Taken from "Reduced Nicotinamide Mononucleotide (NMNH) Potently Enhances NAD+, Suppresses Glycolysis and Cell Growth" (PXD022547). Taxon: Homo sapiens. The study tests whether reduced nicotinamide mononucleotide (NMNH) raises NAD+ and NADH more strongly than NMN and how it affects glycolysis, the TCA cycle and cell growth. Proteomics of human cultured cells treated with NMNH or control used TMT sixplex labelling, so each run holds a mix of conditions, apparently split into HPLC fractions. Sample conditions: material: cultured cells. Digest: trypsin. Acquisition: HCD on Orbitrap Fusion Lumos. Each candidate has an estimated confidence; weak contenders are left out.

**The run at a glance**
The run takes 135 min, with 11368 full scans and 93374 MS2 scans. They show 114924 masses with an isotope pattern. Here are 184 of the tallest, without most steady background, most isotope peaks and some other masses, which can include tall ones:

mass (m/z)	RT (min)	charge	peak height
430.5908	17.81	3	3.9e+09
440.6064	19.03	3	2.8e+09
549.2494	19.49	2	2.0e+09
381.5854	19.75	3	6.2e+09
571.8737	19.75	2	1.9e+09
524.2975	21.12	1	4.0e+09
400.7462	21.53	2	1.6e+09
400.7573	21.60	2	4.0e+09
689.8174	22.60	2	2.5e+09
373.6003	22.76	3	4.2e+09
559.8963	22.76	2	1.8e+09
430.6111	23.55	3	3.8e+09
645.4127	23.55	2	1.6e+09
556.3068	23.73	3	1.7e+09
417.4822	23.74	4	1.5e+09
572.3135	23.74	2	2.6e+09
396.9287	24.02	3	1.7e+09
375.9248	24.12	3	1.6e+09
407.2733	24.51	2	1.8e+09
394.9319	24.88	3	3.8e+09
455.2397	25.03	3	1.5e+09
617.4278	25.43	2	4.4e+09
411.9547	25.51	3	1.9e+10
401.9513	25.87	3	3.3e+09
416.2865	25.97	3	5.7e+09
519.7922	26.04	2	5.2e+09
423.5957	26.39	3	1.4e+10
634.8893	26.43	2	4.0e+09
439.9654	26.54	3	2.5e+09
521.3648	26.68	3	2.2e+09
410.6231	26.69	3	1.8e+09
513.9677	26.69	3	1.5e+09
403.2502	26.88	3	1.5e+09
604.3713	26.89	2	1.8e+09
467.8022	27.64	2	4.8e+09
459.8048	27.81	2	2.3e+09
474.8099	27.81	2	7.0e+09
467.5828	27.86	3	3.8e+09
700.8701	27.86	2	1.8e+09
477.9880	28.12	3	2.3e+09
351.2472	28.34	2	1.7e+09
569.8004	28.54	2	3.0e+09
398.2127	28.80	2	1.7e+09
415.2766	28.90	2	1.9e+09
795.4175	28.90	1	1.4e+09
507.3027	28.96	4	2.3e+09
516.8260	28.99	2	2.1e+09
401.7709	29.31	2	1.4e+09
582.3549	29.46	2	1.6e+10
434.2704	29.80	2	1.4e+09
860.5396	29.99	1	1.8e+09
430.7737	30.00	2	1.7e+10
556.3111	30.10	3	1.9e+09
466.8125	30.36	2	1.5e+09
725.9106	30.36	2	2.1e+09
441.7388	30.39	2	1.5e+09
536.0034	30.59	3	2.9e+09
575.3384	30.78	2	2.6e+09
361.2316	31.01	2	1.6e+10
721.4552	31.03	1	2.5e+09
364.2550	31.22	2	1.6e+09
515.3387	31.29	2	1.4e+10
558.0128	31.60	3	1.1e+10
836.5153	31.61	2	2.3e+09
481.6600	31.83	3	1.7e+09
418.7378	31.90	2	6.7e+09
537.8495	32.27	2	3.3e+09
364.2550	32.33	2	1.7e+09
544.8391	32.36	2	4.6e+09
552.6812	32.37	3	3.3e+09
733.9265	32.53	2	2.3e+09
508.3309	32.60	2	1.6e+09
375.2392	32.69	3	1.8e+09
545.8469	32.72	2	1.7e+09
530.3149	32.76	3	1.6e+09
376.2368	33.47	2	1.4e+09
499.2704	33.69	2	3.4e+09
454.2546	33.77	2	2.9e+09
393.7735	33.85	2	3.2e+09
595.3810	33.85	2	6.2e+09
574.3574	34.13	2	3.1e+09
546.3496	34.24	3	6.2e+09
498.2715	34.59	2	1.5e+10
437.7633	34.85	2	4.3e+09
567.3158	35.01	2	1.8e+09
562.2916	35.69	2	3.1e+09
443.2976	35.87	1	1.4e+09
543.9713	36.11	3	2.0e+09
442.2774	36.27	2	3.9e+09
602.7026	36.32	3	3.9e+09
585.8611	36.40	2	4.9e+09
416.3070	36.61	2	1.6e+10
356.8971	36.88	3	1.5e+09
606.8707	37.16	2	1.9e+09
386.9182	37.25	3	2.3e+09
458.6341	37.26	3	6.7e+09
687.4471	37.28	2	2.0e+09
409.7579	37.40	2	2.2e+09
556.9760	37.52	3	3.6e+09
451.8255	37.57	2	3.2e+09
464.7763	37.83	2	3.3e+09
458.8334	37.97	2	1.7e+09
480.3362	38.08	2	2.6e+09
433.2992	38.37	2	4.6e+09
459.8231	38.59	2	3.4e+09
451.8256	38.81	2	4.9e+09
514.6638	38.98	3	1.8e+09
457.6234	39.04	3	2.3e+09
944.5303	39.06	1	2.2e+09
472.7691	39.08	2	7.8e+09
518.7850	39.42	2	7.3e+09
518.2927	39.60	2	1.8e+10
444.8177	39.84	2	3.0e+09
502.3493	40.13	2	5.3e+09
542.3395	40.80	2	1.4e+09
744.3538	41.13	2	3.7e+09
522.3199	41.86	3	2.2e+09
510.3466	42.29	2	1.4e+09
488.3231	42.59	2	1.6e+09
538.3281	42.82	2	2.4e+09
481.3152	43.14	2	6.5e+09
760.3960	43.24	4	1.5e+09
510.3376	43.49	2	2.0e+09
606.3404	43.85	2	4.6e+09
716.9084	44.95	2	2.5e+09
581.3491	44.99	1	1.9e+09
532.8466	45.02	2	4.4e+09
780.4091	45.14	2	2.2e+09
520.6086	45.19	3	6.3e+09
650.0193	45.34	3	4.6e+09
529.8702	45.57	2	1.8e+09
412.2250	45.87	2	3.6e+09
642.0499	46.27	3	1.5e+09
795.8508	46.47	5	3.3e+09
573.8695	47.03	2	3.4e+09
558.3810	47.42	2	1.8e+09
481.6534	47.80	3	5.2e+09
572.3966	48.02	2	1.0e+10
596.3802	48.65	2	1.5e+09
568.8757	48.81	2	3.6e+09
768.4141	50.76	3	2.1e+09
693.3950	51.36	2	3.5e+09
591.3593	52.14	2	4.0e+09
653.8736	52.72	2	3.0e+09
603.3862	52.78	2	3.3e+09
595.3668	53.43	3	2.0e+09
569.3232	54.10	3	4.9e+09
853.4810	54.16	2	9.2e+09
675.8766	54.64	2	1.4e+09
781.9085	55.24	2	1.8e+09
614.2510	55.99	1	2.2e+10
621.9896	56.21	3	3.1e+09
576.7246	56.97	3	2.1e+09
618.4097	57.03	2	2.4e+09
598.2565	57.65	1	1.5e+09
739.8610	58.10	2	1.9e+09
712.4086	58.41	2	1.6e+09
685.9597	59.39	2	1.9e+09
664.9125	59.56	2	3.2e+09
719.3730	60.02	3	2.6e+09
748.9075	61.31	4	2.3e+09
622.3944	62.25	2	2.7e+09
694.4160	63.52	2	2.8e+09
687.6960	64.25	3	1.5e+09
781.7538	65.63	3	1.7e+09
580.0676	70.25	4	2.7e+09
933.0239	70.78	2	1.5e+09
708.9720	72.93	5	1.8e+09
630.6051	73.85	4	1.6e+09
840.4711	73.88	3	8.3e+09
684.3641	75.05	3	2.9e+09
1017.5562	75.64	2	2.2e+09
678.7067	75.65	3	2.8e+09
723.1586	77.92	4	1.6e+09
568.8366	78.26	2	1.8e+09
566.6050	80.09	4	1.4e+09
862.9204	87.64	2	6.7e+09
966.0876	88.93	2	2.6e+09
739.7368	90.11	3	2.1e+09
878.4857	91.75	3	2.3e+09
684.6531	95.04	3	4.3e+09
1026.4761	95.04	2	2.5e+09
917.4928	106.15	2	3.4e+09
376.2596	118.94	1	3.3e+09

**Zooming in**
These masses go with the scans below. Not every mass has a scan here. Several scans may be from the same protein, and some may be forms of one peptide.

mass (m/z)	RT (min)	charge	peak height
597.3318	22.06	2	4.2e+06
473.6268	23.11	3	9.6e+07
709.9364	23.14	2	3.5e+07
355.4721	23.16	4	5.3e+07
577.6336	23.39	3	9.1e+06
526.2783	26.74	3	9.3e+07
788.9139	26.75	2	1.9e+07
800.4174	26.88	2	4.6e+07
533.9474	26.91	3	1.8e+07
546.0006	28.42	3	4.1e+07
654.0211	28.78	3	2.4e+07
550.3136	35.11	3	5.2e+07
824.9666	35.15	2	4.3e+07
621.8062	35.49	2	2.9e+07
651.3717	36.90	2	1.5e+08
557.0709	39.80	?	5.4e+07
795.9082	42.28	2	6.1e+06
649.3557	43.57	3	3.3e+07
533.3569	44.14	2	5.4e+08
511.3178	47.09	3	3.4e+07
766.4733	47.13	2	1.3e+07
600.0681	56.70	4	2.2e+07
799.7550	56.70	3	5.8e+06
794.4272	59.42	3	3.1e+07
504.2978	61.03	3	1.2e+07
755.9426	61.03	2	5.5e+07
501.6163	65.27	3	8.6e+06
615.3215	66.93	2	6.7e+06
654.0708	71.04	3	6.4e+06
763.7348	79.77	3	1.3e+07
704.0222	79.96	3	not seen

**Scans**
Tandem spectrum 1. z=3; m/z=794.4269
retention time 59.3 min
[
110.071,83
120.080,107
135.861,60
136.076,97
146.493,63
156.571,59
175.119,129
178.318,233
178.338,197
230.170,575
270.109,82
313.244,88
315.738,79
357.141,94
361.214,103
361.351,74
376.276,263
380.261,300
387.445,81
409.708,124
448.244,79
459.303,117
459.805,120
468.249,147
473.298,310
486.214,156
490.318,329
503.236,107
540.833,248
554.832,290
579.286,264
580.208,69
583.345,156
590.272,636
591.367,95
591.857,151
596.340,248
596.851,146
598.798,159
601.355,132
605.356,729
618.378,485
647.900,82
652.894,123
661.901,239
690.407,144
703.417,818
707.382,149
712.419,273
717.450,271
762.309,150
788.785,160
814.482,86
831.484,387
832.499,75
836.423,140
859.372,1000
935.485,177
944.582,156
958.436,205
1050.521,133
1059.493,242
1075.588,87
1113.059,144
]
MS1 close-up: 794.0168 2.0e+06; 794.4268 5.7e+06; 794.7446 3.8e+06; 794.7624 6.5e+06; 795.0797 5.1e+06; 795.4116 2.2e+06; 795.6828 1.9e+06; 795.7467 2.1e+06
Candidates:
1. [+229.1629]-K[+229.1629]ATWYTLTVPGDSPC[+57.0215]AR, 0.99
Source protein: Rab9 effector protein with kelch motifs (RABEPK, Q7Z6M1)
Fragment matches: 859.372 [y(8)] | 703.417 [b(8)-H2O^2] | 605.356 [b(6)^2] | 590.272 [y(5)] | 230.170 [tag ion] | 473.298 [b(4)^2] | 380.261 [b(3)^2] | 554.832 [b(5)^2] | 712.419 [b(8)^2] | 596.340 [b(6)-H2O^2] | 1059.493 [y(10)] | 661.901 [b(7)^2] | 958.436 [y(9)] | 486.214 [y(4)-NH3] | 762.309 [y(7)] | 596.851 [b(6)-NH3^2] | 175.119 [y(1)] | 652.894 [b(7)-H2O^2] | 503.236 [y(4)] | 136.076 [imm(Y)] | 357.141 [internal PGDS] | 270.109 [internal PGD]

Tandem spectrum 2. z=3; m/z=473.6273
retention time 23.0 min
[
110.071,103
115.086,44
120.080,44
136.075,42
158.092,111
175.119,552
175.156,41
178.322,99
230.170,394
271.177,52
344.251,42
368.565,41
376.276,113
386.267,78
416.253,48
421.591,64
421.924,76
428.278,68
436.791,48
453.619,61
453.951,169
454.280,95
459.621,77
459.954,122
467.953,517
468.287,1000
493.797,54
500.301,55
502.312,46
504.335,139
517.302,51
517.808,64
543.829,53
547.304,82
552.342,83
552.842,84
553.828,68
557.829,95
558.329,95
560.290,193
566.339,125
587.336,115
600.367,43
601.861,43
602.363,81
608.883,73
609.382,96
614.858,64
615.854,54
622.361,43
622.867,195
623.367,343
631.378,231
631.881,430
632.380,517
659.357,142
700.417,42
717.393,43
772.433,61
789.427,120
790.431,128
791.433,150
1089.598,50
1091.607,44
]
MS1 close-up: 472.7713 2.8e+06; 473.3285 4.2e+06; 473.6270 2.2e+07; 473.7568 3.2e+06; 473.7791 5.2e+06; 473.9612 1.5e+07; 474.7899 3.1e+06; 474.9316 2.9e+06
Candidates:
1. [+229.1629]-RK[+229.1629]EMQLR, 0.95
Source protein: Splicing factor, proline- and glutamine-rich (SFPQ, P23246)
Fragment matches: 175.119 [y(1)] | 467.953 [parent-NH3^3] | 230.170 [tag ion] | 566.339 [b(5)^2] | 158.092 [y(1)-NH3] | 558.329 [b(5)-NH3^2 13C] | 557.829 [b(5)-NH3^2] | 547.304 [y(4)] | 386.267 [b(1)] | 428.278 [b(3)-NH3^2] | 517.808 [y(6)^2 13C] | 493.797 [b(4)-NH3^2] | 271.177 [y(2)-NH3] | 517.302 [y(6)^2] | 436.791 [b(3)^2] | 502.312 [b(4)^2]

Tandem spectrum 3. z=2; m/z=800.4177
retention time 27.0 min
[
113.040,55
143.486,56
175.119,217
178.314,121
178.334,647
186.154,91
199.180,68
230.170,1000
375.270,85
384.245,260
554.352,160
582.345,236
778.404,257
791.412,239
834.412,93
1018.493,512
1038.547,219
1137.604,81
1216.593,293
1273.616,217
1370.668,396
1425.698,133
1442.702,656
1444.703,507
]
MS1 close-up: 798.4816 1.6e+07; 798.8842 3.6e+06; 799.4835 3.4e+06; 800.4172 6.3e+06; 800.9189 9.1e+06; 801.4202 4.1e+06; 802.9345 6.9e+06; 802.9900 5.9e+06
Candidates:
1. [+229.1629]-PGPTPSGTNVGSSGR, 0.99
Source protein: Protein transport protein Sec61 subunit beta (SEC61B, P60468)
Fragment matches: 230.170 [tag ion] | 1018.493 [y(11)] | 1216.593 [y(13)] | 384.245 [b(2)] | 791.412 [parent-H2O^2] | 582.345 [b(4)] | 1038.547 [b(9)] | 1273.616 [y(14)] | 175.119 [y(1)] | 554.352 [a(4)] | 1425.698 [b(14)] | 834.412 [y(9)] | 1137.604 [b(10)]

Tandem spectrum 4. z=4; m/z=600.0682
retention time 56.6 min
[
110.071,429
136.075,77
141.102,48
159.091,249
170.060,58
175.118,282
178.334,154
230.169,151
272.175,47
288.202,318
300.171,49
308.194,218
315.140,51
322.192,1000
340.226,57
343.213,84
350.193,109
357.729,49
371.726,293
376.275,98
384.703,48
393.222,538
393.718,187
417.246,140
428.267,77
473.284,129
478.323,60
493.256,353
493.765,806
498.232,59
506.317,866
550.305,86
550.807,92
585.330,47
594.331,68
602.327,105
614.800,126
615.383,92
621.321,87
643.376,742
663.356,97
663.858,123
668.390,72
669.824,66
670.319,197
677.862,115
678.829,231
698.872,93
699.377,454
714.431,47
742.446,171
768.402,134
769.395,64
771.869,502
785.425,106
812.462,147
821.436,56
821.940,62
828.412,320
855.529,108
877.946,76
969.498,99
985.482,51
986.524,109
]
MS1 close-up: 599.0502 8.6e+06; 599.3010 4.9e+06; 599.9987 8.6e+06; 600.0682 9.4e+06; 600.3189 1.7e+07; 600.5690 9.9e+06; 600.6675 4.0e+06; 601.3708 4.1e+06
Candidates:
1. [+229.1629]-YLHVLWQQDAEPRDELR, 0.99
Source protein: Ankyrin repeat domain-containing protein 54 (ANKRD54, Q6NXT1)
Fragment matches: 322.192 [b(3)^2] | 506.317 [b(2)] | 643.376 [b(3)] | 771.869 [y(12)^2] | 110.071 [imm(H)] | 493.256 [y(8)^2] | 828.412 [y(13)^2] | 288.202 [y(2)] | 371.726 [b(4)^2] | 175.118 [y(1)] | 159.091 [imm(W)] | 678.829 [y(11)^2] | 670.319 [y(11)-NH3^2] | 742.446 [b(4)] | 230.169 [tag ion] | 417.246 [y(3)] | 768.402 [y(6)-NH3] | 614.800 [y(10)^2] | 855.529 [b(5)] | 785.425 [y(6)] | 615.383 [a(3)] | 136.075 [imm(Y)] | 428.267 [b(5)^2] | 877.946 [y(14)^2] | 669.824 [y(11)-H2O^2] | 478.323 [a(2)] | 498.232 [internal EPRD] | 300.171 [internal LW] | 384.703 [y(6)-NH3^2] | 272.175 [internal LW-CO]
Likely interfering peptide: [+229.1629]-RLGEWDLPEAVQR/3 at m/z 600.00, with 473.284 [y(4)] | 602.327 [y(5)] | 699.377 [y(6)] | 812.462 [y(7)] | 986.524 [b(6)]

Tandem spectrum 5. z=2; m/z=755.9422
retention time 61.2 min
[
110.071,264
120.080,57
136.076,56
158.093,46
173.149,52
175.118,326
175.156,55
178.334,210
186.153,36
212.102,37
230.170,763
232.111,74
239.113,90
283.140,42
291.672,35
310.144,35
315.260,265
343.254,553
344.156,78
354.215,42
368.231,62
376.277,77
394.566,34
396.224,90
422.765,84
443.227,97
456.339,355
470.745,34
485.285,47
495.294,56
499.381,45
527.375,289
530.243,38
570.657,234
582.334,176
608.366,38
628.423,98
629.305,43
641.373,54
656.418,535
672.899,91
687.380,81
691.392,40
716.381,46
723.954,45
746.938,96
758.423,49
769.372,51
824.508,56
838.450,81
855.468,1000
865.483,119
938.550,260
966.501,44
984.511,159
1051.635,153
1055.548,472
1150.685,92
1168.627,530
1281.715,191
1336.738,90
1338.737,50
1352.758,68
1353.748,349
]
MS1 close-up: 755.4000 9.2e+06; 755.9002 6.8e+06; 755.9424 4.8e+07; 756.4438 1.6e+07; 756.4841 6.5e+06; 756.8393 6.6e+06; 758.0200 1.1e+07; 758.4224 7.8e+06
Candidates:
1. [+229.1629]-LLAEPAGGLVGER, 0.99
Source protein: Inositol-tetrakisphosphate 1-kinase (ITPK1, Q13572)
Fragment matches: 855.468 [y(9)] | 230.170 [tag ion] | 343.254 [b(1)] | 656.418 [b(4)] | 1168.627 [y(12)] | 1055.548 [y(11)] | 456.339 [b(2)] | 175.118 [y(1)] | 527.375 [b(3)] | 315.260 [a(1)] | 938.550 [b(8)] | 984.511 [y(10)] | 1051.635 [b(9)] | 628.423 [a(4)] | 443.227 [y(4)-NH3] | 746.938 [parent-H2O^2] | 396.224 [internal PAGGL] | 687.380 [y(7)] | 344.156 [y(3)-NH3] | 495.294 [internal PAGGLV] | 824.508 [b(6)] | 158.093 [y(1)-NH3] | 499.381 [a(3)] | 966.501 [y(10)-H2O] | 283.140 [internal PAGG]

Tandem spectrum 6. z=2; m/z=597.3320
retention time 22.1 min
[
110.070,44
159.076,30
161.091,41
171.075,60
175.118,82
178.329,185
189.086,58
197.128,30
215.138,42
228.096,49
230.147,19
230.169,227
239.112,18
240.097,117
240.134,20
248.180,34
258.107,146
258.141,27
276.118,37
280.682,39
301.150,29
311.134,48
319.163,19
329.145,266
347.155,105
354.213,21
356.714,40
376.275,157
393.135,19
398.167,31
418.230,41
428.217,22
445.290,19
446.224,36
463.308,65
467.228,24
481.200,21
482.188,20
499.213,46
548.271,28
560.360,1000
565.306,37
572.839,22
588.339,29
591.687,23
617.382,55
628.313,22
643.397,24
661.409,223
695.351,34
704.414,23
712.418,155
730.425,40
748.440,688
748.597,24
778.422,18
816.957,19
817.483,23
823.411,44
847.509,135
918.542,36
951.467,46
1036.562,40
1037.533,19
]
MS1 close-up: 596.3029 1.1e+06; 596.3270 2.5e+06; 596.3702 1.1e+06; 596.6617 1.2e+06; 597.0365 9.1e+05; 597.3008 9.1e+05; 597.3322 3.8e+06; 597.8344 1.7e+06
Candidates:
1. TSSAVSTPSK[+229.1629], 0.99
Source protein: RNA-binding protein 27 (RBM27, Q9P2N5)
Fragment matches: 560.360 [y(3)] | 748.440 [y(5)] | 329.145 [b(4)-H2O] | 230.169 [tag ion] | 661.409 [y(4)] | 376.275 [y(1)] | 258.107 [b(3)-H2O] | 847.509 [y(6)] | 347.155 [b(4)] | 463.308 [y(2)] | 171.075 [b(2)-H2O] | 189.086 [b(2)] | 418.230 [a(5)] | 161.091 [a(2)] | 730.425 [y(5)-H2O] | 276.118 [b(3)] | 918.542 [y(7)] | 446.224 [b(5)] | 159.076 [internal SA] | 643.397 [y(4)-H2O] | 428.217 [b(5)-H2O] | 319.163 [a(4)]

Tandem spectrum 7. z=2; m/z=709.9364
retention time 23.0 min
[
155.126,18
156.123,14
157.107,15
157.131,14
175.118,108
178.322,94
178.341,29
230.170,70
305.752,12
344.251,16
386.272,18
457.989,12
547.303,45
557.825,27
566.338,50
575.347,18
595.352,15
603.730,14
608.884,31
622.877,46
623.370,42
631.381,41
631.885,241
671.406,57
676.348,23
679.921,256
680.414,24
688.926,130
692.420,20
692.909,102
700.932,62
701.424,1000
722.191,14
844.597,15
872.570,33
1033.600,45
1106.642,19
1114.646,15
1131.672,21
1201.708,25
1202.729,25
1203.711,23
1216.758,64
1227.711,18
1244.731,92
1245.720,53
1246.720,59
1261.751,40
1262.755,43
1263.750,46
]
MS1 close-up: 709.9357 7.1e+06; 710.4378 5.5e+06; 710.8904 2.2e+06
Same neutral mass as scan 2, in a different charge state and at about the same time. The peaks in common include that scan's b(1), b(5)^2, y(1) and y(4).
Candidates:
1. [+229.1629]-RK[+229.1629]EMQLR, 0.90
Source protein: Splicing factor, proline- and glutamine-rich (SFPQ, P23246)
Fragment matches: 701.424 [parent-NH3^2] | 175.118 [y(1)] | 230.170 [tag ion] | 700.932 [parent-H2O^2] | 566.338 [b(5)^2] | 622.877 [b(6)^2] | 1033.600 [y(6)] | 547.303 [y(4)] | 872.570 [b(3)] | 557.825 [b(5)-NH3^2] | 676.348 [y(5)] | 1131.672 [b(5)] | 1227.711 [b(6)-NH3] | 386.272 [b(1)] | 1114.646 [b(5)-NH3] | 157.107 [y(1)-H2O]

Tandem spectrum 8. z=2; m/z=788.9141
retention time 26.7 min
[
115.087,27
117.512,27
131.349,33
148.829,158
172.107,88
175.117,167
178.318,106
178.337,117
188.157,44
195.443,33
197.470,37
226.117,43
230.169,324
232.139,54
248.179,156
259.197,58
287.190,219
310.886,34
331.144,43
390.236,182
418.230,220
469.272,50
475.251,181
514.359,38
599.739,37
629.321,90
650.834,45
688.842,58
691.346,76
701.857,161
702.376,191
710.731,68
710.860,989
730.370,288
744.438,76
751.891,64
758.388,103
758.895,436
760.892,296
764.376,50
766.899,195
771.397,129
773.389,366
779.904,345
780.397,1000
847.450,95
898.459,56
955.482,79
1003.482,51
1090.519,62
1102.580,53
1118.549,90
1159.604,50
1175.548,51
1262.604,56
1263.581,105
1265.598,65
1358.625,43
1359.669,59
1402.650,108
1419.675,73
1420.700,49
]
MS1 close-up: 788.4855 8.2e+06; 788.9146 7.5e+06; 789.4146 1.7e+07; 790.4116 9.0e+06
Candidates:
1. [+229.1629]-GMGPGTPAGYGR[+14.0157]GR, 0.90
Source protein: Splicing factor, proline- and glutamine-rich (SFPQ, P23246)
Fragment matches: 780.397 [parent-NH3^2] | 779.904 [parent-H2O^2] | 230.169 [tag ion] | 730.370 [b(6)] | 418.230 [b(2)] | 287.190 [b(1)] | 702.376 [a(6)] | 390.236 [a(2)] | 475.251 [b(3)] | 175.117 [y(1)] | 701.857 [b(13)^2] | 847.450 [y(8)] | 629.321 [b(5)] | 1118.549 [b(10)] | 955.482 [b(9)] | 259.197 [a(1)] | 898.459 [b(8)] | 232.139 [y(2)] | 1102.580 [y(11)] | 1159.604 [y(12)] | 226.117 [internal PAG]

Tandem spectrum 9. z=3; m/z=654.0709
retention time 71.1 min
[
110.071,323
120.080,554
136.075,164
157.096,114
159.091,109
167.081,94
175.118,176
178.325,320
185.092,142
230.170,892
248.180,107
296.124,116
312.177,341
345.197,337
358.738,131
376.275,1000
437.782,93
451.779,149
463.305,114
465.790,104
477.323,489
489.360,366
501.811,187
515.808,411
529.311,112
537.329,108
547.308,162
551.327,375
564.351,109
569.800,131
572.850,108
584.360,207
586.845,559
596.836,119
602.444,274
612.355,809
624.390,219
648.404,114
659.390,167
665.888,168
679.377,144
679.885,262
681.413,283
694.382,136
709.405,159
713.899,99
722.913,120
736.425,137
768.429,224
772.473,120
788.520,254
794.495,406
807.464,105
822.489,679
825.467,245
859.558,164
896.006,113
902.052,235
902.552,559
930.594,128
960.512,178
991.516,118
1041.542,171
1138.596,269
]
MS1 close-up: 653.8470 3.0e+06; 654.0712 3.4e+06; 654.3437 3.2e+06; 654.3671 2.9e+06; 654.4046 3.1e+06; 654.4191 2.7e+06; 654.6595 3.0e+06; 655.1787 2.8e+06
Candidates:
1. [+229.1629]-K[+229.1629]EWQAAWLLK[+229.1629], 0.99
Source protein: Deoxyribose-phosphate aldolase (DERA, Q9Y315)
Fragment matches: 376.275 [y(1)] | 230.170 [tag ion] | 586.845 [b(6)^2] | 902.552 [b(3)] | 515.808 [b(4)^2] | 551.327 [b(5)^2] | 489.360 [y(2)] | 602.444 [y(3)] | 679.885 [b(7)^2] | 788.520 [y(4)] | 859.558 [y(5)] | 451.779 [b(3)^2] | 736.425 [b(8)^2] | 358.738 [b(2)^2] | 930.594 [y(6)] | 159.091 [imm(W)]

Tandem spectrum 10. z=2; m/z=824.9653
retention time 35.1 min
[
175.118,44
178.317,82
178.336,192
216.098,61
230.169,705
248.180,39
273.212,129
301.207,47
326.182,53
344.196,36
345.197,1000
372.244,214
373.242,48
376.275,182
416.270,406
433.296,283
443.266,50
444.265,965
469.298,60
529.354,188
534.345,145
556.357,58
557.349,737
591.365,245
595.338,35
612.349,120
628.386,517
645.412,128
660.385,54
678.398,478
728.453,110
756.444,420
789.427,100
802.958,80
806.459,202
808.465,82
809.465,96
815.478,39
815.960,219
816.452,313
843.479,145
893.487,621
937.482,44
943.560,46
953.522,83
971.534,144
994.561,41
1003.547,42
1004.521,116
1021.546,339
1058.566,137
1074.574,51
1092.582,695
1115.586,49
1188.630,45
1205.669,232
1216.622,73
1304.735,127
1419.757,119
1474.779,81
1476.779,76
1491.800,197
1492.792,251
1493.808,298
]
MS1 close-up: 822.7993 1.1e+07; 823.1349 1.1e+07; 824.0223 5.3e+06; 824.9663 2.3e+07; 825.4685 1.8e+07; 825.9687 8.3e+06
Candidates:
1. [+229.1629]-DVIAQSQSGTGK[+229.1629], 0.99
Source protein: Eukaryotic initiation factor 4A-III (EIF4A3, P38919)
Fragment matches: 345.197 [b(1)] | 444.265 [b(2)] | 557.349 [b(3)] | 230.169 [tag ion] | 1092.582 [y(9)] | 893.487 [y(7)] | 628.386 [b(4)] | 678.398 [y(5)] | 756.444 [b(5)] | 416.270 [a(2)] | 1021.546 [y(8)] | 816.452 [parent-NH3^2] | 433.296 [y(2)] | 591.365 [y(4)] | 1205.669 [y(10)] | 815.960 [parent-H2O^2] | 806.459 [y(6)] | 529.354 [a(3)] | 376.275 [y(1)] | 534.345 [y(3)] | 843.479 [b(6)] | 971.534 [b(7)] | 1058.566 [b(8)] | 1304.735 [y(11)] | 1004.521 [y(8)-NH3] | 728.453 [a(5)] | 789.427 [y(6)-NH3] | 953.522 [b(7)-H2O] | 216.098 [internal QS] | 660.385 [y(5)-H2O] | 1074.574 [y(9)-H2O] | 1115.586 [b(9)] | 1188.630 [y(10)-NH3] | 815.478 [a(6)]

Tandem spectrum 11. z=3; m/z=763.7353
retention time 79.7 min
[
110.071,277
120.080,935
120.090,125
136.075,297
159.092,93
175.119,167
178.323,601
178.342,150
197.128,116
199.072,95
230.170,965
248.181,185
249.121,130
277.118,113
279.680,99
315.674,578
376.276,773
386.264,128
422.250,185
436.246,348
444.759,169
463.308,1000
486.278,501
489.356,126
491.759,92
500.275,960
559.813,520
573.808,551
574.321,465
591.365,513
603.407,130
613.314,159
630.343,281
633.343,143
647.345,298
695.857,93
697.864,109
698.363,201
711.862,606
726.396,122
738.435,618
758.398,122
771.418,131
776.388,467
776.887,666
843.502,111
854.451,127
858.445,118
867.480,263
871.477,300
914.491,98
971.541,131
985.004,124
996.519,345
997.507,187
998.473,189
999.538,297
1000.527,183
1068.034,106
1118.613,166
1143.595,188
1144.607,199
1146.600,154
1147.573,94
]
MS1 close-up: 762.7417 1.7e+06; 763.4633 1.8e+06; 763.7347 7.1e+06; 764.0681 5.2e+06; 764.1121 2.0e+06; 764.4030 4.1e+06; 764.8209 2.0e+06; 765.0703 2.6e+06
Candidates:
1. [+229.1629]-REDIQQFFEEFQSK[+229.1629], 0.99
Source protein: Putative E3 ubiquitin-protein ligase UBR7 (UBR7, Q8N806)
Fragment matches: 463.308 [y(2)] | 230.170 [tag ion] | 500.275 [b(6)^2] | 120.080 [imm(F)] | 376.276 [y(1)] | 776.887 [b(10)^2 13C] | 738.435 [y(4)] | 711.862 [b(9)^2] | 315.674 [b(3)^2] | 573.808 [b(7)^2] | 591.365 [y(3)] | 776.388 [b(10)^2] | 436.246 [b(5)^2] | 996.519 [y(6)] | 871.477 [b(5)] | 647.345 [b(8)^2] | 999.538 [b(6)] | 630.343 [b(3)] | 867.480 [y(5)] | 1144.607 [y(7) 13C] | 1143.595 [y(7)] | 1118.613 [a(7)] | 613.314 [b(3)-NH3] | 1146.600 [b(7)] | 971.541 [a(6)] | 249.121 [internal FE-CO] | 854.451 [b(5)-NH3] | 726.396 [b(4)-NH3] | 277.118 [internal FE] | 491.759 [b(6)-NH3^2]

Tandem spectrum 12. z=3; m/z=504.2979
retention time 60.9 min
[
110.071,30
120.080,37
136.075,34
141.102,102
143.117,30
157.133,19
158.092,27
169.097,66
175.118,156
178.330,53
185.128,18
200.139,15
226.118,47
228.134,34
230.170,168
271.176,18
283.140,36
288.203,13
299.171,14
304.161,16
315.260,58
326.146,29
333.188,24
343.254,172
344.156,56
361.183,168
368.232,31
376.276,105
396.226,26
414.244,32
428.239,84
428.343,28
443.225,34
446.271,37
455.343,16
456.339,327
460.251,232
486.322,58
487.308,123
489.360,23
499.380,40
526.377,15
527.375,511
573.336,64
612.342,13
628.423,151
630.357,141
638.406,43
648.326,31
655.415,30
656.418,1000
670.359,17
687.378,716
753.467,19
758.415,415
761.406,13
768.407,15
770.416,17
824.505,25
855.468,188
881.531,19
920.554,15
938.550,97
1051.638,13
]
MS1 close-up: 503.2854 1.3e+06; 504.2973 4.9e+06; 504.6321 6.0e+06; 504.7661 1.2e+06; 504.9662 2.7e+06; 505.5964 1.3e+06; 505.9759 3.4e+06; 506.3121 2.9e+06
The same neutral mass as scan 5, at another charge and at about the same time. Recurring here: scan 5's b(3), b(4), b(6), b(8), b(9), y(1), y(7) and y(9).
Candidates:
1. [+229.1629]-LLAEPAGGLVGER, 0.99
Source protein: Inositol-tetrakisphosphate 1-kinase (ITPK1, Q13572)
Fragment matches: 656.418 [b(4)] | 687.378 [y(7)] | 527.375 [b(3)] | 758.415 [y(8)] | 456.339 [b(2)] | 460.251 [y(4)] | 855.468 [y(9)] | 343.254 [b(1)] | 361.183 [y(3)] | 230.170 [tag ion] | 175.118 [y(1)] | 628.423 [a(4)] | 630.357 [y(6)] | 141.102 [internal PA-CO] | 938.550 [b(8)] | 428.239 [y(9)^2] | 169.097 [internal PA] | 573.336 [y(5)] | 315.260 [a(1)] | 344.156 [y(3)-NH3] | 226.118 [internal PAG] | 638.406 [b(4)-H2O] | 499.380 [a(3)] | 283.140 [internal PAGG] | 443.225 [y(4)-NH3] | 228.134 [internal GGL] | 428.343 [a(2)] | 158.092 [y(1)-NH3] | 396.226 [internal PAGGL] | 824.505 [b(6)] | 753.467 [b(5)] | 881.531 [b(7)] | 157.133 [internal LA-CO] | 185.128 [internal LA] | 670.359 [y(7)-NH3] | 304.161 [y(2)] | 299.171 [internal AGGL] | 612.342 [y(6)-H2O] | 1051.638 [b(9)]

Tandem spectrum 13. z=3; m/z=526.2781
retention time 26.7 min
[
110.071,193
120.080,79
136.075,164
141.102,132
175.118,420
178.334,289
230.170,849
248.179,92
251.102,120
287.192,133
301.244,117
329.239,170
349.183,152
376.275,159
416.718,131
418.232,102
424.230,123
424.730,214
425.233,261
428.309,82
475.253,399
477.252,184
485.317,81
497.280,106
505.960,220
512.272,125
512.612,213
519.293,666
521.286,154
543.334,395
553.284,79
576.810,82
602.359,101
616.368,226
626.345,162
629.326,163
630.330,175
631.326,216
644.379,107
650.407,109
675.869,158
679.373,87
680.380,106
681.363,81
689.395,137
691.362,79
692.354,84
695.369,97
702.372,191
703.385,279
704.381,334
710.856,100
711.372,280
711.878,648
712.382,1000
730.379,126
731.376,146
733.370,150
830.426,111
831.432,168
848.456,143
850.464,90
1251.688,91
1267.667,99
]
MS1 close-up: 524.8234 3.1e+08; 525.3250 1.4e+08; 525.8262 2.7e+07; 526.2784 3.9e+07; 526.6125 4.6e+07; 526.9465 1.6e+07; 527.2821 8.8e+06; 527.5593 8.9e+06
The same neutral mass as scan 8, at another charge and at about the same time. Recurring here: that scan's b(1), b(2), b(3), b(5), b(6) and y(1).
Candidates:
1. [+229.1629]-GMGPGTPAGYGR[+14.0157]GR, 0.80
2. another sequence or form, 0.20
Source protein: Splicing factor, proline- and glutamine-rich (SFPQ, P23246), if the peptide is right
Fragment matches: 230.170 [tag ion] | 175.118 [y(1)] | 475.253 [b(3)] | 136.075 [imm(Y)] | 629.326 [b(5)] | 733.370 [y(7)-NH3] | 287.192 [b(1)] | 730.379 [b(6)] | 424.230 [y(8)^2] | 830.426 [y(8)-NH3] | 418.232 [b(2)]

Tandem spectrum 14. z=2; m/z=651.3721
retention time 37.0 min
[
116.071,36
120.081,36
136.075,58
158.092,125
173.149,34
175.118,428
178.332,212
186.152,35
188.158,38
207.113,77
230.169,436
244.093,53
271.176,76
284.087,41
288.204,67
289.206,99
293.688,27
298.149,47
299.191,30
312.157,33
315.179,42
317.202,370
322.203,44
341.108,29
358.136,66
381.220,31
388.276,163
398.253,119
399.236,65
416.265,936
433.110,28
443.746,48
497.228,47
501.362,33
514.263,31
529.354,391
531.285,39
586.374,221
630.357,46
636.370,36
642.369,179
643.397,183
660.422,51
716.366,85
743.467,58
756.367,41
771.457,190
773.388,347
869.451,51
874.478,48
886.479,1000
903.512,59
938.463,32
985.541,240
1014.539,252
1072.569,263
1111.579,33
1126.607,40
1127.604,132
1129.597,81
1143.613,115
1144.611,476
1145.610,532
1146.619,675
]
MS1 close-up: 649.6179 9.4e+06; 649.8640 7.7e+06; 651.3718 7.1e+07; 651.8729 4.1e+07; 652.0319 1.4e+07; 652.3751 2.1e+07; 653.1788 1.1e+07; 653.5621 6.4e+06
Candidates:
1. [+229.1629]-SVLGGQDQLR, 0.99
Source protein: WD repeat-containing protein 18 (WDR18, Q9BV38)
Fragment matches: 886.479 [b(7)] | 416.265 [b(2)] | 230.169 [tag ion] | 175.118 [y(1)] | 529.354 [b(3)] | 317.202 [b(1)] | 773.388 [y(7)] | 1014.539 [b(8)] | 985.541 [y(9)] | 586.374 [b(4)] | 771.457 [b(6)] | 643.397 [b(5)] | 642.369 [parent-H2O^2] | 388.276 [a(2)] | 158.092 [y(1)-NH3] | 398.253 [b(2)-H2O] | 289.206 [a(1)] | 716.366 [y(6)] | 271.176 [y(2)-NH3] | 288.204 [y(2)] | 358.136 [internal GGQD] | 399.236 [y(3)-NH3] | 244.093 [internal QD] | 869.451 [b(7)-NH3] | 443.746 [y(8)^2] | 756.367 [y(7)-NH3] | 531.285 [y(4)] | 501.362 [a(3)] | 514.263 [y(4)-NH3]

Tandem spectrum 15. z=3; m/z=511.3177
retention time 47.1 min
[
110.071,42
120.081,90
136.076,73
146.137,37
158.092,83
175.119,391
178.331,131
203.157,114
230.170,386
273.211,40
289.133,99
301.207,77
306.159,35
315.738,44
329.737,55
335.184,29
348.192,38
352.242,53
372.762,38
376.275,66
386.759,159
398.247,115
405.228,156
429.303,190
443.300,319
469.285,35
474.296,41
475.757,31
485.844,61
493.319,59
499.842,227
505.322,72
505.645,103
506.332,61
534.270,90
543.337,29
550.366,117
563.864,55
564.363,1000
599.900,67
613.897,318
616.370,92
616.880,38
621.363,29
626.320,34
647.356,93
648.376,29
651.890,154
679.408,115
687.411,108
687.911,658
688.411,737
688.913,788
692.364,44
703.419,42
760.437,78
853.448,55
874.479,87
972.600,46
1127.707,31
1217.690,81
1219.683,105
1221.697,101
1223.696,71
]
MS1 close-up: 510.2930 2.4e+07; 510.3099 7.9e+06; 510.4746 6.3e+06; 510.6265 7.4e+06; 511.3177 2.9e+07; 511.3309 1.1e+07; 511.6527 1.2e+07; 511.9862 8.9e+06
Candidates:
1. [+229.1629]-AK[+229.1629]NLIEVMR, 0.99
Source protein: Sorting and assembly machinery component 50 homolog (SAMM50, Q9Y512)
Fragment matches: 564.363 [b(6)^2] | 175.119 [y(1)] | 230.170 [tag ion] | 443.300 [b(4)^2] | 613.897 [b(7)^2] | 499.842 [b(5)^2] | 386.759 [b(3)^2] | 405.228 [y(3)] | 679.408 [b(8)^2] | 505.645 [parent-NH3^3] | 289.133 [y(2)-NH3] | 647.356 [y(5)] | 616.370 [y(8)^2] | 534.270 [y(4)] | 874.479 [y(7)] | 158.092 [y(1)-NH3] | 760.437 [y(6)] | 301.207 [b(1)] | 329.737 [b(2)^2] | 273.211 [a(1)] | 306.159 [y(2)] | 1127.707 [b(6)]

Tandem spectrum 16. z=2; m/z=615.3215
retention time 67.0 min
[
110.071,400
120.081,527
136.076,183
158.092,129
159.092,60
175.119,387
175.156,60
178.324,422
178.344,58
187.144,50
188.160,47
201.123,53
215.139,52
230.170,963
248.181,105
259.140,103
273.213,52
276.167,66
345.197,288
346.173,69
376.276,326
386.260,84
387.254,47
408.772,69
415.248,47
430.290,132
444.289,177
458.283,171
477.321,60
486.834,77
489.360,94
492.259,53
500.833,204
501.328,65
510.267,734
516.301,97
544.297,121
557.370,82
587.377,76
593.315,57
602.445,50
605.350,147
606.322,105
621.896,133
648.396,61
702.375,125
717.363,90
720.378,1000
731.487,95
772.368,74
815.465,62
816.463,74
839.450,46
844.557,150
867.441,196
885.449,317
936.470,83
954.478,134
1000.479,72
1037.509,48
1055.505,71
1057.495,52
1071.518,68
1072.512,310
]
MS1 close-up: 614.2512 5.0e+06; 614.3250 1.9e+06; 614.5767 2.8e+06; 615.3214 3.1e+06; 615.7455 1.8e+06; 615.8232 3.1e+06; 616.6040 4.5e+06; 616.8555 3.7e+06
Candidates:
1. [+229.1629]-DLFDFSTR, 0.99
Source protein: WD repeat-containing protein 18 (WDR18, Q9BV38)
Fragment matches: 720.378 [b(4)] | 230.170 [tag ion] | 510.267 [y(4)] | 120.081 [imm(F)] | 175.119 [y(1)] | 885.449 [y(7)] | 345.197 [b(1)] | 867.441 [b(5)] | 458.283 [b(2)] | 605.350 [b(3)] | 954.478 [b(6)] | 430.290 [a(2)] | 158.092 [y(1)-NH3] | 606.322 [parent-H2O^2] | 259.140 [y(2)-NH3] | 936.470 [b(6)-H2O] | 772.368 [y(6)] | 346.173 [y(3)-NH3] | 276.167 [y(2)] | 492.259 [y(4)-H2O] | 1037.509 [b(7)-H2O] | 839.450 [a(5)]

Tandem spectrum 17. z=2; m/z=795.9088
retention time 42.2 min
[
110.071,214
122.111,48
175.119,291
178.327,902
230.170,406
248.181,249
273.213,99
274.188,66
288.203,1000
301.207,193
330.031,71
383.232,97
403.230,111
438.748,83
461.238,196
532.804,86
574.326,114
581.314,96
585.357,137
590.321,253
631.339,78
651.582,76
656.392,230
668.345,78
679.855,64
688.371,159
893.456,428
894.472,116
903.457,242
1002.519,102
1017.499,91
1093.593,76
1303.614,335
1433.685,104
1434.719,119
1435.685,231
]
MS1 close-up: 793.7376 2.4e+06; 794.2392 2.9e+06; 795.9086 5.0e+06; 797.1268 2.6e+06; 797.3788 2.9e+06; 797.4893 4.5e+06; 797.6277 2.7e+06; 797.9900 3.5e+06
Candidates:
1. [+229.1629]-AC[+57.0215]IGGTNVGEDIR, 0.99
Source protein: Eukaryotic initiation factor 4A-III (EIF4A3, P38919)
Fragment matches: 288.203 [y(2)] | 230.170 [tag ion] | 1303.614 [b(11)] | 175.119 [y(1)] | 903.457 [b(7)] | 461.238 [b(2)] | 301.207 [b(1)] | 688.371 [b(5)] | 574.326 [b(3)] | 403.230 [y(3)] | 1002.519 [b(8)] | 273.213 [a(1)] | 1017.499 [y(10)] | 631.339 [b(4)]

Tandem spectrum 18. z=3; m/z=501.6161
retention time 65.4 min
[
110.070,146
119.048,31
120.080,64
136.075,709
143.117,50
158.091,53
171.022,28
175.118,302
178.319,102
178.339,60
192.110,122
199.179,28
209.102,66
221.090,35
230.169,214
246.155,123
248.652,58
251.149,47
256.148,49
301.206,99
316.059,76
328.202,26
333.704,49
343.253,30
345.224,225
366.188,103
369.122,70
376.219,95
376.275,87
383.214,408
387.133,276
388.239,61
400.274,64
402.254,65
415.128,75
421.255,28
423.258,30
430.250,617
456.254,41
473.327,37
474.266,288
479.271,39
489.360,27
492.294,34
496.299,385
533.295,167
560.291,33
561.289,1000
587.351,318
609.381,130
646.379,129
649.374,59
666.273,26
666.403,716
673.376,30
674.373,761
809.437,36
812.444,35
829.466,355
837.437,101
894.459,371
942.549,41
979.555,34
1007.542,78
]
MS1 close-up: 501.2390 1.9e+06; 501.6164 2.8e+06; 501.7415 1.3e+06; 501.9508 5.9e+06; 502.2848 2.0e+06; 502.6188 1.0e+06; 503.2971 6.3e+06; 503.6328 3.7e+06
Candidates:
1. [+229.1629]-AEMLYGLIHAR, 0.99
Source protein: Casein kinase II subunit beta (CSNK2B, P67870)
Fragment matches: 561.289 [b(3)] | 674.373 [b(4)] | 666.403 [y(6)] | 136.075 [imm(Y)] | 430.250 [b(2)] | 383.214 [y(3)] | 496.299 [y(4)] | 894.459 [b(6)] | 829.466 [y(7)] | 175.118 [y(1)] | 230.169 [tag ion] | 533.295 [a(3)] | 110.070 [imm(H)] | 609.381 [y(5)] | 646.379 [a(4)] | 246.155 [y(2)] | 192.110 [y(3)^2] | 366.188 [y(3)-NH3] | 837.437 [b(5)] | 301.206 [b(1)] | 1007.542 [b(7)] | 209.102 [internal HA] | 402.254 [a(2)] | 649.374 [y(6)-NH3] | 248.652 [y(4)^2] | 158.091 [y(1)-NH3] | 333.704 [y(6)^2] | 251.149 [internal IH] | 942.549 [y(8)] | 479.271 [y(4)-NH3] | 809.437 [a(5)] | 812.444 [y(7)-NH3] | 221.090 [internal YG] | 421.255 [internal GLIH]

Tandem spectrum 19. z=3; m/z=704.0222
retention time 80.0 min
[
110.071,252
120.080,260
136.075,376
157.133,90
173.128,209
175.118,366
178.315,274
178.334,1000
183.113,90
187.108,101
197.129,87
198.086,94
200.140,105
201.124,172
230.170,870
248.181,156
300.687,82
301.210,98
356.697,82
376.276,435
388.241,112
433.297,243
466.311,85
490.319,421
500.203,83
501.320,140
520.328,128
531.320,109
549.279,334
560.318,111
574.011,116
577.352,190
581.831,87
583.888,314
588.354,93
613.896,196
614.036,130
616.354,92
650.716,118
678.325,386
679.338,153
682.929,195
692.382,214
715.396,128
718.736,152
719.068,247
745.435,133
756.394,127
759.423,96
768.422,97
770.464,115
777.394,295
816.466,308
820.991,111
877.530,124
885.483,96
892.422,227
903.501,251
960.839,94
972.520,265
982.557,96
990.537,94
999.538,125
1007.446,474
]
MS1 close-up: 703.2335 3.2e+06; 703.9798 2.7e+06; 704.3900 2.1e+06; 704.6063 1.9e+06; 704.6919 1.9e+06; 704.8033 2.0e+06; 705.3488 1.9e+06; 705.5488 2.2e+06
Candidates:
1. [+229.1629]-ASLSDLSSLDDVEGMSVR, 0.99
Source protein: E3 ubiquitin-protein ligase RNF34 (RNF34, Q969K3)
Fragment matches: 230.170 [tag ion] | 1007.446 [y(9)] | 678.325 [y(6)] | 175.118 [y(1)] | 549.279 [y(5)] | 816.466 [b(6)] | 777.394 [y(7)] | 972.520 [b(8)-H2O] | 903.501 [b(7)] | 892.422 [y(8)] | 501.320 [b(3)] | 388.241 [b(2)] | 301.210 [b(1)] | 885.483 [b(7)-H2O] | 990.537 [b(8)] | 588.354 [b(4)]

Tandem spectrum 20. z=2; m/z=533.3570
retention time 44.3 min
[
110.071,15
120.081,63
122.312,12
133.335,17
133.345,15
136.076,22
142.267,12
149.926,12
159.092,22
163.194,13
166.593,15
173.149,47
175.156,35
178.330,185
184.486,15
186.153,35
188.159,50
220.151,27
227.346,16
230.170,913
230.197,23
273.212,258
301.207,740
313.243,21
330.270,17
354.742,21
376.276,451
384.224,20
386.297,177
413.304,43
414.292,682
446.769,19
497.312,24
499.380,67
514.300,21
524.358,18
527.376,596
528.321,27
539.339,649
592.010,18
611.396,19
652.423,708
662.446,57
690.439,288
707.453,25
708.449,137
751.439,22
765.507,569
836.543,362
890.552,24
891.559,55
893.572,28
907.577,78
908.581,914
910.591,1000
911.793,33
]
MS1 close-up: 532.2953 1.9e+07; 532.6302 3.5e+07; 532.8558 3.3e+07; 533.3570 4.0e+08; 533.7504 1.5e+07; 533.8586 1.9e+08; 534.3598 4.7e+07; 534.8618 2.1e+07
Candidates: no peptide assigned

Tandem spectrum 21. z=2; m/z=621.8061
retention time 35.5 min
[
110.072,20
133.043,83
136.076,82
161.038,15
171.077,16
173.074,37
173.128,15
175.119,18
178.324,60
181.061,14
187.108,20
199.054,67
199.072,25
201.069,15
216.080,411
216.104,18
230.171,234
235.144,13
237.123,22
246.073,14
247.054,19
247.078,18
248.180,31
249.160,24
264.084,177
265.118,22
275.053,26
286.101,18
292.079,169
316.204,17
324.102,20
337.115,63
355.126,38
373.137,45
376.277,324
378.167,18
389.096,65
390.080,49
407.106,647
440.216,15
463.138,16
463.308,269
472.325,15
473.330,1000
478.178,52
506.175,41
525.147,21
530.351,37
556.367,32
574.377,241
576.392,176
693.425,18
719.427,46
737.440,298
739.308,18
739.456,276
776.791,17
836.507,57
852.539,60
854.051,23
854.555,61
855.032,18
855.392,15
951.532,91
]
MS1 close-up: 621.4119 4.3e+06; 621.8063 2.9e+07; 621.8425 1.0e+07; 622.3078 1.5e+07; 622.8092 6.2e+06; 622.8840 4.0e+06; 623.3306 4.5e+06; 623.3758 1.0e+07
Candidates:
1. C[+57.0215]MDVYTPK[+229.1629], 0.99
Source protein: Casein kinase II subunit beta (CSNK2B, P67870)
Fragment matches: 473.330 [y(2)] | 407.106 [b(3)] | 376.277 [y(1)] | 737.440 [y(4)] | 574.377 [y(3)] | 230.171 [tag ion] | 264.084 [a(2)] | 292.079 [b(2)] | 951.532 [y(6)] | 133.043 [a(1)] | 136.076 [imm(Y)] | 389.096 [b(3)-H2O] | 836.507 [y(5)] | 478.178 [a(4)] | 719.427 [y(4)-H2O] | 506.175 [b(4)] | 556.367 [y(3)-H2O] | 237.123 [internal YT-CO] | 265.118 [internal YT] | 378.167 [internal DVY]

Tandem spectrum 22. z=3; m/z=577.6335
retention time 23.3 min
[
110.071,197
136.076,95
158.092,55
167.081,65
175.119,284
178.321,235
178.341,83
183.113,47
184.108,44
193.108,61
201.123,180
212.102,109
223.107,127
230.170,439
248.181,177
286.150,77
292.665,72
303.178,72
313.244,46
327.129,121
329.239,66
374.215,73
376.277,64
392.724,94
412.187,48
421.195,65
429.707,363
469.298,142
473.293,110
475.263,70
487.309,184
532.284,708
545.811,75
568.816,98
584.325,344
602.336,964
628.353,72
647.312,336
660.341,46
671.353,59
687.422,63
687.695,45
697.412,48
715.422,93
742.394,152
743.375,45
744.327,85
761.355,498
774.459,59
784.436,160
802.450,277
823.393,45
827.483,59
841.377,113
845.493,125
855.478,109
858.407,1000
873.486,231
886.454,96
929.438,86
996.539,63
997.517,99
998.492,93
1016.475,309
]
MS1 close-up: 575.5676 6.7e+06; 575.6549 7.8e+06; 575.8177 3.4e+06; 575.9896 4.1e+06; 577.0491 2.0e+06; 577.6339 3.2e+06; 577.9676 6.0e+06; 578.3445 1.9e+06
Candidates:
1. EK[+229.1629]DISAPNDGTAQR, 0.99
Source protein: Tyrosyl-DNA phosphodiesterase 1 (TDP1, Q9NUW8)
Fragment matches: 858.407 [y(8)] | 602.336 [b(3)] | 532.284 [y(5)] | 761.355 [y(7)] | 230.170 [tag ion] | 429.707 [y(8)^2] | 584.325 [b(3)-H2O] | 647.312 [y(6)] | 1016.475 [y(10)] | 175.119 [y(1)] | 802.450 [b(5)] | 873.486 [b(6)] | 487.309 [b(2)] | 201.123 [internal IS] | 784.436 [b(5)-H2O] | 469.298 [b(2)-H2O] | 845.493 [a(6)] | 327.129 [internal PND] | 841.377 [y(8)-NH3] | 473.293 [internal K[+229.1629]D] | 212.102 [internal PN] | 855.478 [b(6)-H2O] | 392.724 [b(5)-H2O^2] | 715.422 [b(4)] | 929.438 [y(9)] | 744.327 [y(7)-NH3] | 286.150 [y(2)-NH3] | 374.215 [y(3)] | 303.178 [y(2)] | 292.665 [b(3)-H2O^2] | 475.263 [y(4)] | 421.195 [y(8)-NH3^2] | 687.422 [a(4)] | 774.459 [a(5)] | 158.092 [y(1)-NH3] | 697.412 [b(4)-H2O] | 183.113 [internal IS-H2O] | 184.108 [internal PN-CO]

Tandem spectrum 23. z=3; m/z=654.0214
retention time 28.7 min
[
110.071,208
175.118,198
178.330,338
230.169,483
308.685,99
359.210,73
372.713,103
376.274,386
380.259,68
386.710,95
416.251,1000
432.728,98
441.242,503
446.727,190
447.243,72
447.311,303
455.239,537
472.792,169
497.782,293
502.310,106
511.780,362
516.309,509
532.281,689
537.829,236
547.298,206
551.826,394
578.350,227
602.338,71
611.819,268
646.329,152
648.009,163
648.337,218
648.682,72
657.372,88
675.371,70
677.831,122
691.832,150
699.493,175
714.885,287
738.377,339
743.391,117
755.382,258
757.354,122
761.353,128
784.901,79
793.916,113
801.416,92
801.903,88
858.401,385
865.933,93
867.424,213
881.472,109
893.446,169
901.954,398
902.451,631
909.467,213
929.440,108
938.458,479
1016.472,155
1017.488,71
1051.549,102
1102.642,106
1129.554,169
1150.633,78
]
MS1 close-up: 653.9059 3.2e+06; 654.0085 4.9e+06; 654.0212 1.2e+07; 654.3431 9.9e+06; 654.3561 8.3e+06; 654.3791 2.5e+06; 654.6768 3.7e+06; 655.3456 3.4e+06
Against scan 22, the neutral mass is about 229.16 Da heavier. Recurring here: scan 22's y(1), y(5), y(7), y(8), y(9) and y(10). Shifted by that mass: that scan's b(6) to 1102.642.
Candidates:
1. [+229.1629]-EK[+229.1629]DISAPNDGTAQR, 0.99
Source protein: Tyrosyl-DNA phosphodiesterase 1 (TDP1, Q9NUW8)
Fragment matches: 416.251 [b(3)^2] | 532.281 [y(5)] | 516.309 [b(5)^2] | 230.169 [tag ion] | 551.826 [b(6)^2] | 858.401 [y(8)] | 714.885 [b(9)^2] | 648.337 [parent-NH3^3] | 175.118 [y(1)] | 472.792 [b(4)^2] | 1129.554 [y(11)] | 648.009 [parent-H2O^3] | 1016.472 [y(10)] | 761.353 [y(7)] | 743.391 [b(10)^2] | 793.916 [b(11)^2] | 929.440 [y(9)] | 1102.642 [b(6)] | 801.416 [y(13)^2] | 657.372 [b(8)^2] | 359.210 [b(1)]
Likely interfering peptide: [+229.1629]-EREQHIAEC[+57.0215]MAK[+229.1629]/3 at m/z 654.01, with 376.274 [y(1)] | 447.311 [y(2)] | 578.350 [y(3)] | 738.377 [y(4)] | 867.424 [y(5)] | 909.467 [b(5)] | 938.458 [y(6)] | 1051.549 [y(7)]

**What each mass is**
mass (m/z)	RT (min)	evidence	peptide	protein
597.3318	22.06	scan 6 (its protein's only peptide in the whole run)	TSSAVSTPSK[+229.1629]	RBM27 (rests on one peptide)
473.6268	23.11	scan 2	[+229.1629]-RK[+229.1629]EMQLR	SFPQ
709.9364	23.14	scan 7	[+229.1629]-RK[+229.1629]EMQLR	SFPQ
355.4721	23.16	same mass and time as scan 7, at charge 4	[+229.1629]-RK[+229.1629]EMQLR	SFPQ
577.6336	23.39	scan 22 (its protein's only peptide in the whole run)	EK[+229.1629]DISAPNDGTAQR	TDP1 (rests on one peptide)
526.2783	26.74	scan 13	[+229.1629]-GMGPGTPAGYGR[+14.0157]GR (uncertain)	SFPQ, if the peptide is right
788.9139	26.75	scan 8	[+229.1629]-GMGPGTPAGYGR[+14.0157]GR	SFPQ
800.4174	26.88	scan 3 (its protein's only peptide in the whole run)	[+229.1629]-PGPTPSGTNVGSSGR	SEC61B (rests on one peptide)
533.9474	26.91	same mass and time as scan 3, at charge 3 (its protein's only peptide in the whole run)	[+229.1629]-PGPTPSGTNVGSSGR	SEC61B (rests on one peptide)
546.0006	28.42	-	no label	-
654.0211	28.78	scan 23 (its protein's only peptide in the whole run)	[+229.1629]-EK[+229.1629]DISAPNDGTAQR	TDP1 (rests on one peptide)
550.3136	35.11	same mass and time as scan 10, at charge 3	[+229.1629]-DVIAQSQSGTGK[+229.1629]	EIF4A3
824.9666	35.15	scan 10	[+229.1629]-DVIAQSQSGTGK[+229.1629]	EIF4A3
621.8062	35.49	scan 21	C[+57.0215]MDVYTPK[+229.1629]	CSNK2B
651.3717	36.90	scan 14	[+229.1629]-SVLGGQDQLR	WDR18
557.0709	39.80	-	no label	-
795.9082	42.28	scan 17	[+229.1629]-AC[+57.0215]IGGTNVGEDIR	EIF4A3
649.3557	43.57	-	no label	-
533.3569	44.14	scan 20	no label	-
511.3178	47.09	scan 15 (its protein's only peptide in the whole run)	[+229.1629]-AK[+229.1629]NLIEVMR	SAMM50 (rests on one peptide)
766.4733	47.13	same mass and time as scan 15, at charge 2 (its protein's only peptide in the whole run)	[+229.1629]-AK[+229.1629]NLIEVMR	SAMM50 (rests on one peptide)
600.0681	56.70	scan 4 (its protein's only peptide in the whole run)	[+229.1629]-YLHVLWQQDAEPRDELR	ANKRD54 (rests on one peptide)
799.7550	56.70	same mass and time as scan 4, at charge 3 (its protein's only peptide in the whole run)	[+229.1629]-YLHVLWQQDAEPRDELR	ANKRD54 (rests on one peptide)
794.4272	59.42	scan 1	[+229.1629]-K[+229.1629]ATWYTLTVPGDSPC[+57.0215]AR	RABEPK
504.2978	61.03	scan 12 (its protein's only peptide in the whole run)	[+229.1629]-LLAEPAGGLVGER	ITPK1 (rests on one peptide)
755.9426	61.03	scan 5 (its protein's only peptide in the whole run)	[+229.1629]-LLAEPAGGLVGER	ITPK1 (rests on one peptide)
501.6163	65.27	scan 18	[+229.1629]-AEMLYGLIHAR	CSNK2B
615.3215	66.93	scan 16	[+229.1629]-DLFDFSTR	WDR18
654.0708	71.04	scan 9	[+229.1629]-K[+229.1629]EWQAAWLLK[+229.1629]	DERA
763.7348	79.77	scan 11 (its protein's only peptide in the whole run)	[+229.1629]-REDIQQFFEEFQSK[+229.1629]	UBR7 (rests on one peptide)
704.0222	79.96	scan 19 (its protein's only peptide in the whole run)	[+229.1629]-ASLSDLSSLDDVEGMSVR	RNF34 (rests on one peptide)

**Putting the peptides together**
- Scans 2, 7 and 8: 2 peptides of Splicing factor, proline- and glutamine-rich (SFPQ, P23246). These scans cover residues 560-566 and 682-695 of its 707 residues. Scan 13 may belong here too.
- Scans 10 and 17: 2 peptides of Eukaryotic initiation factor 4A-III (EIF4A3, P38919). These scans cover residues 77-88 and 139-151 of its 411 residues.
- Scans 14 and 16: 2 peptides of WD repeat-containing protein 18 (WDR18, Q9BV38). These scans cover residues 390-399 and 418-425 of its 432 residues.
- Scans 18 and 21: 2 peptides of Casein kinase II subunit beta (CSNK2B, P67870). These scans cover residues 76-86 and 140-147 of its 215 residues.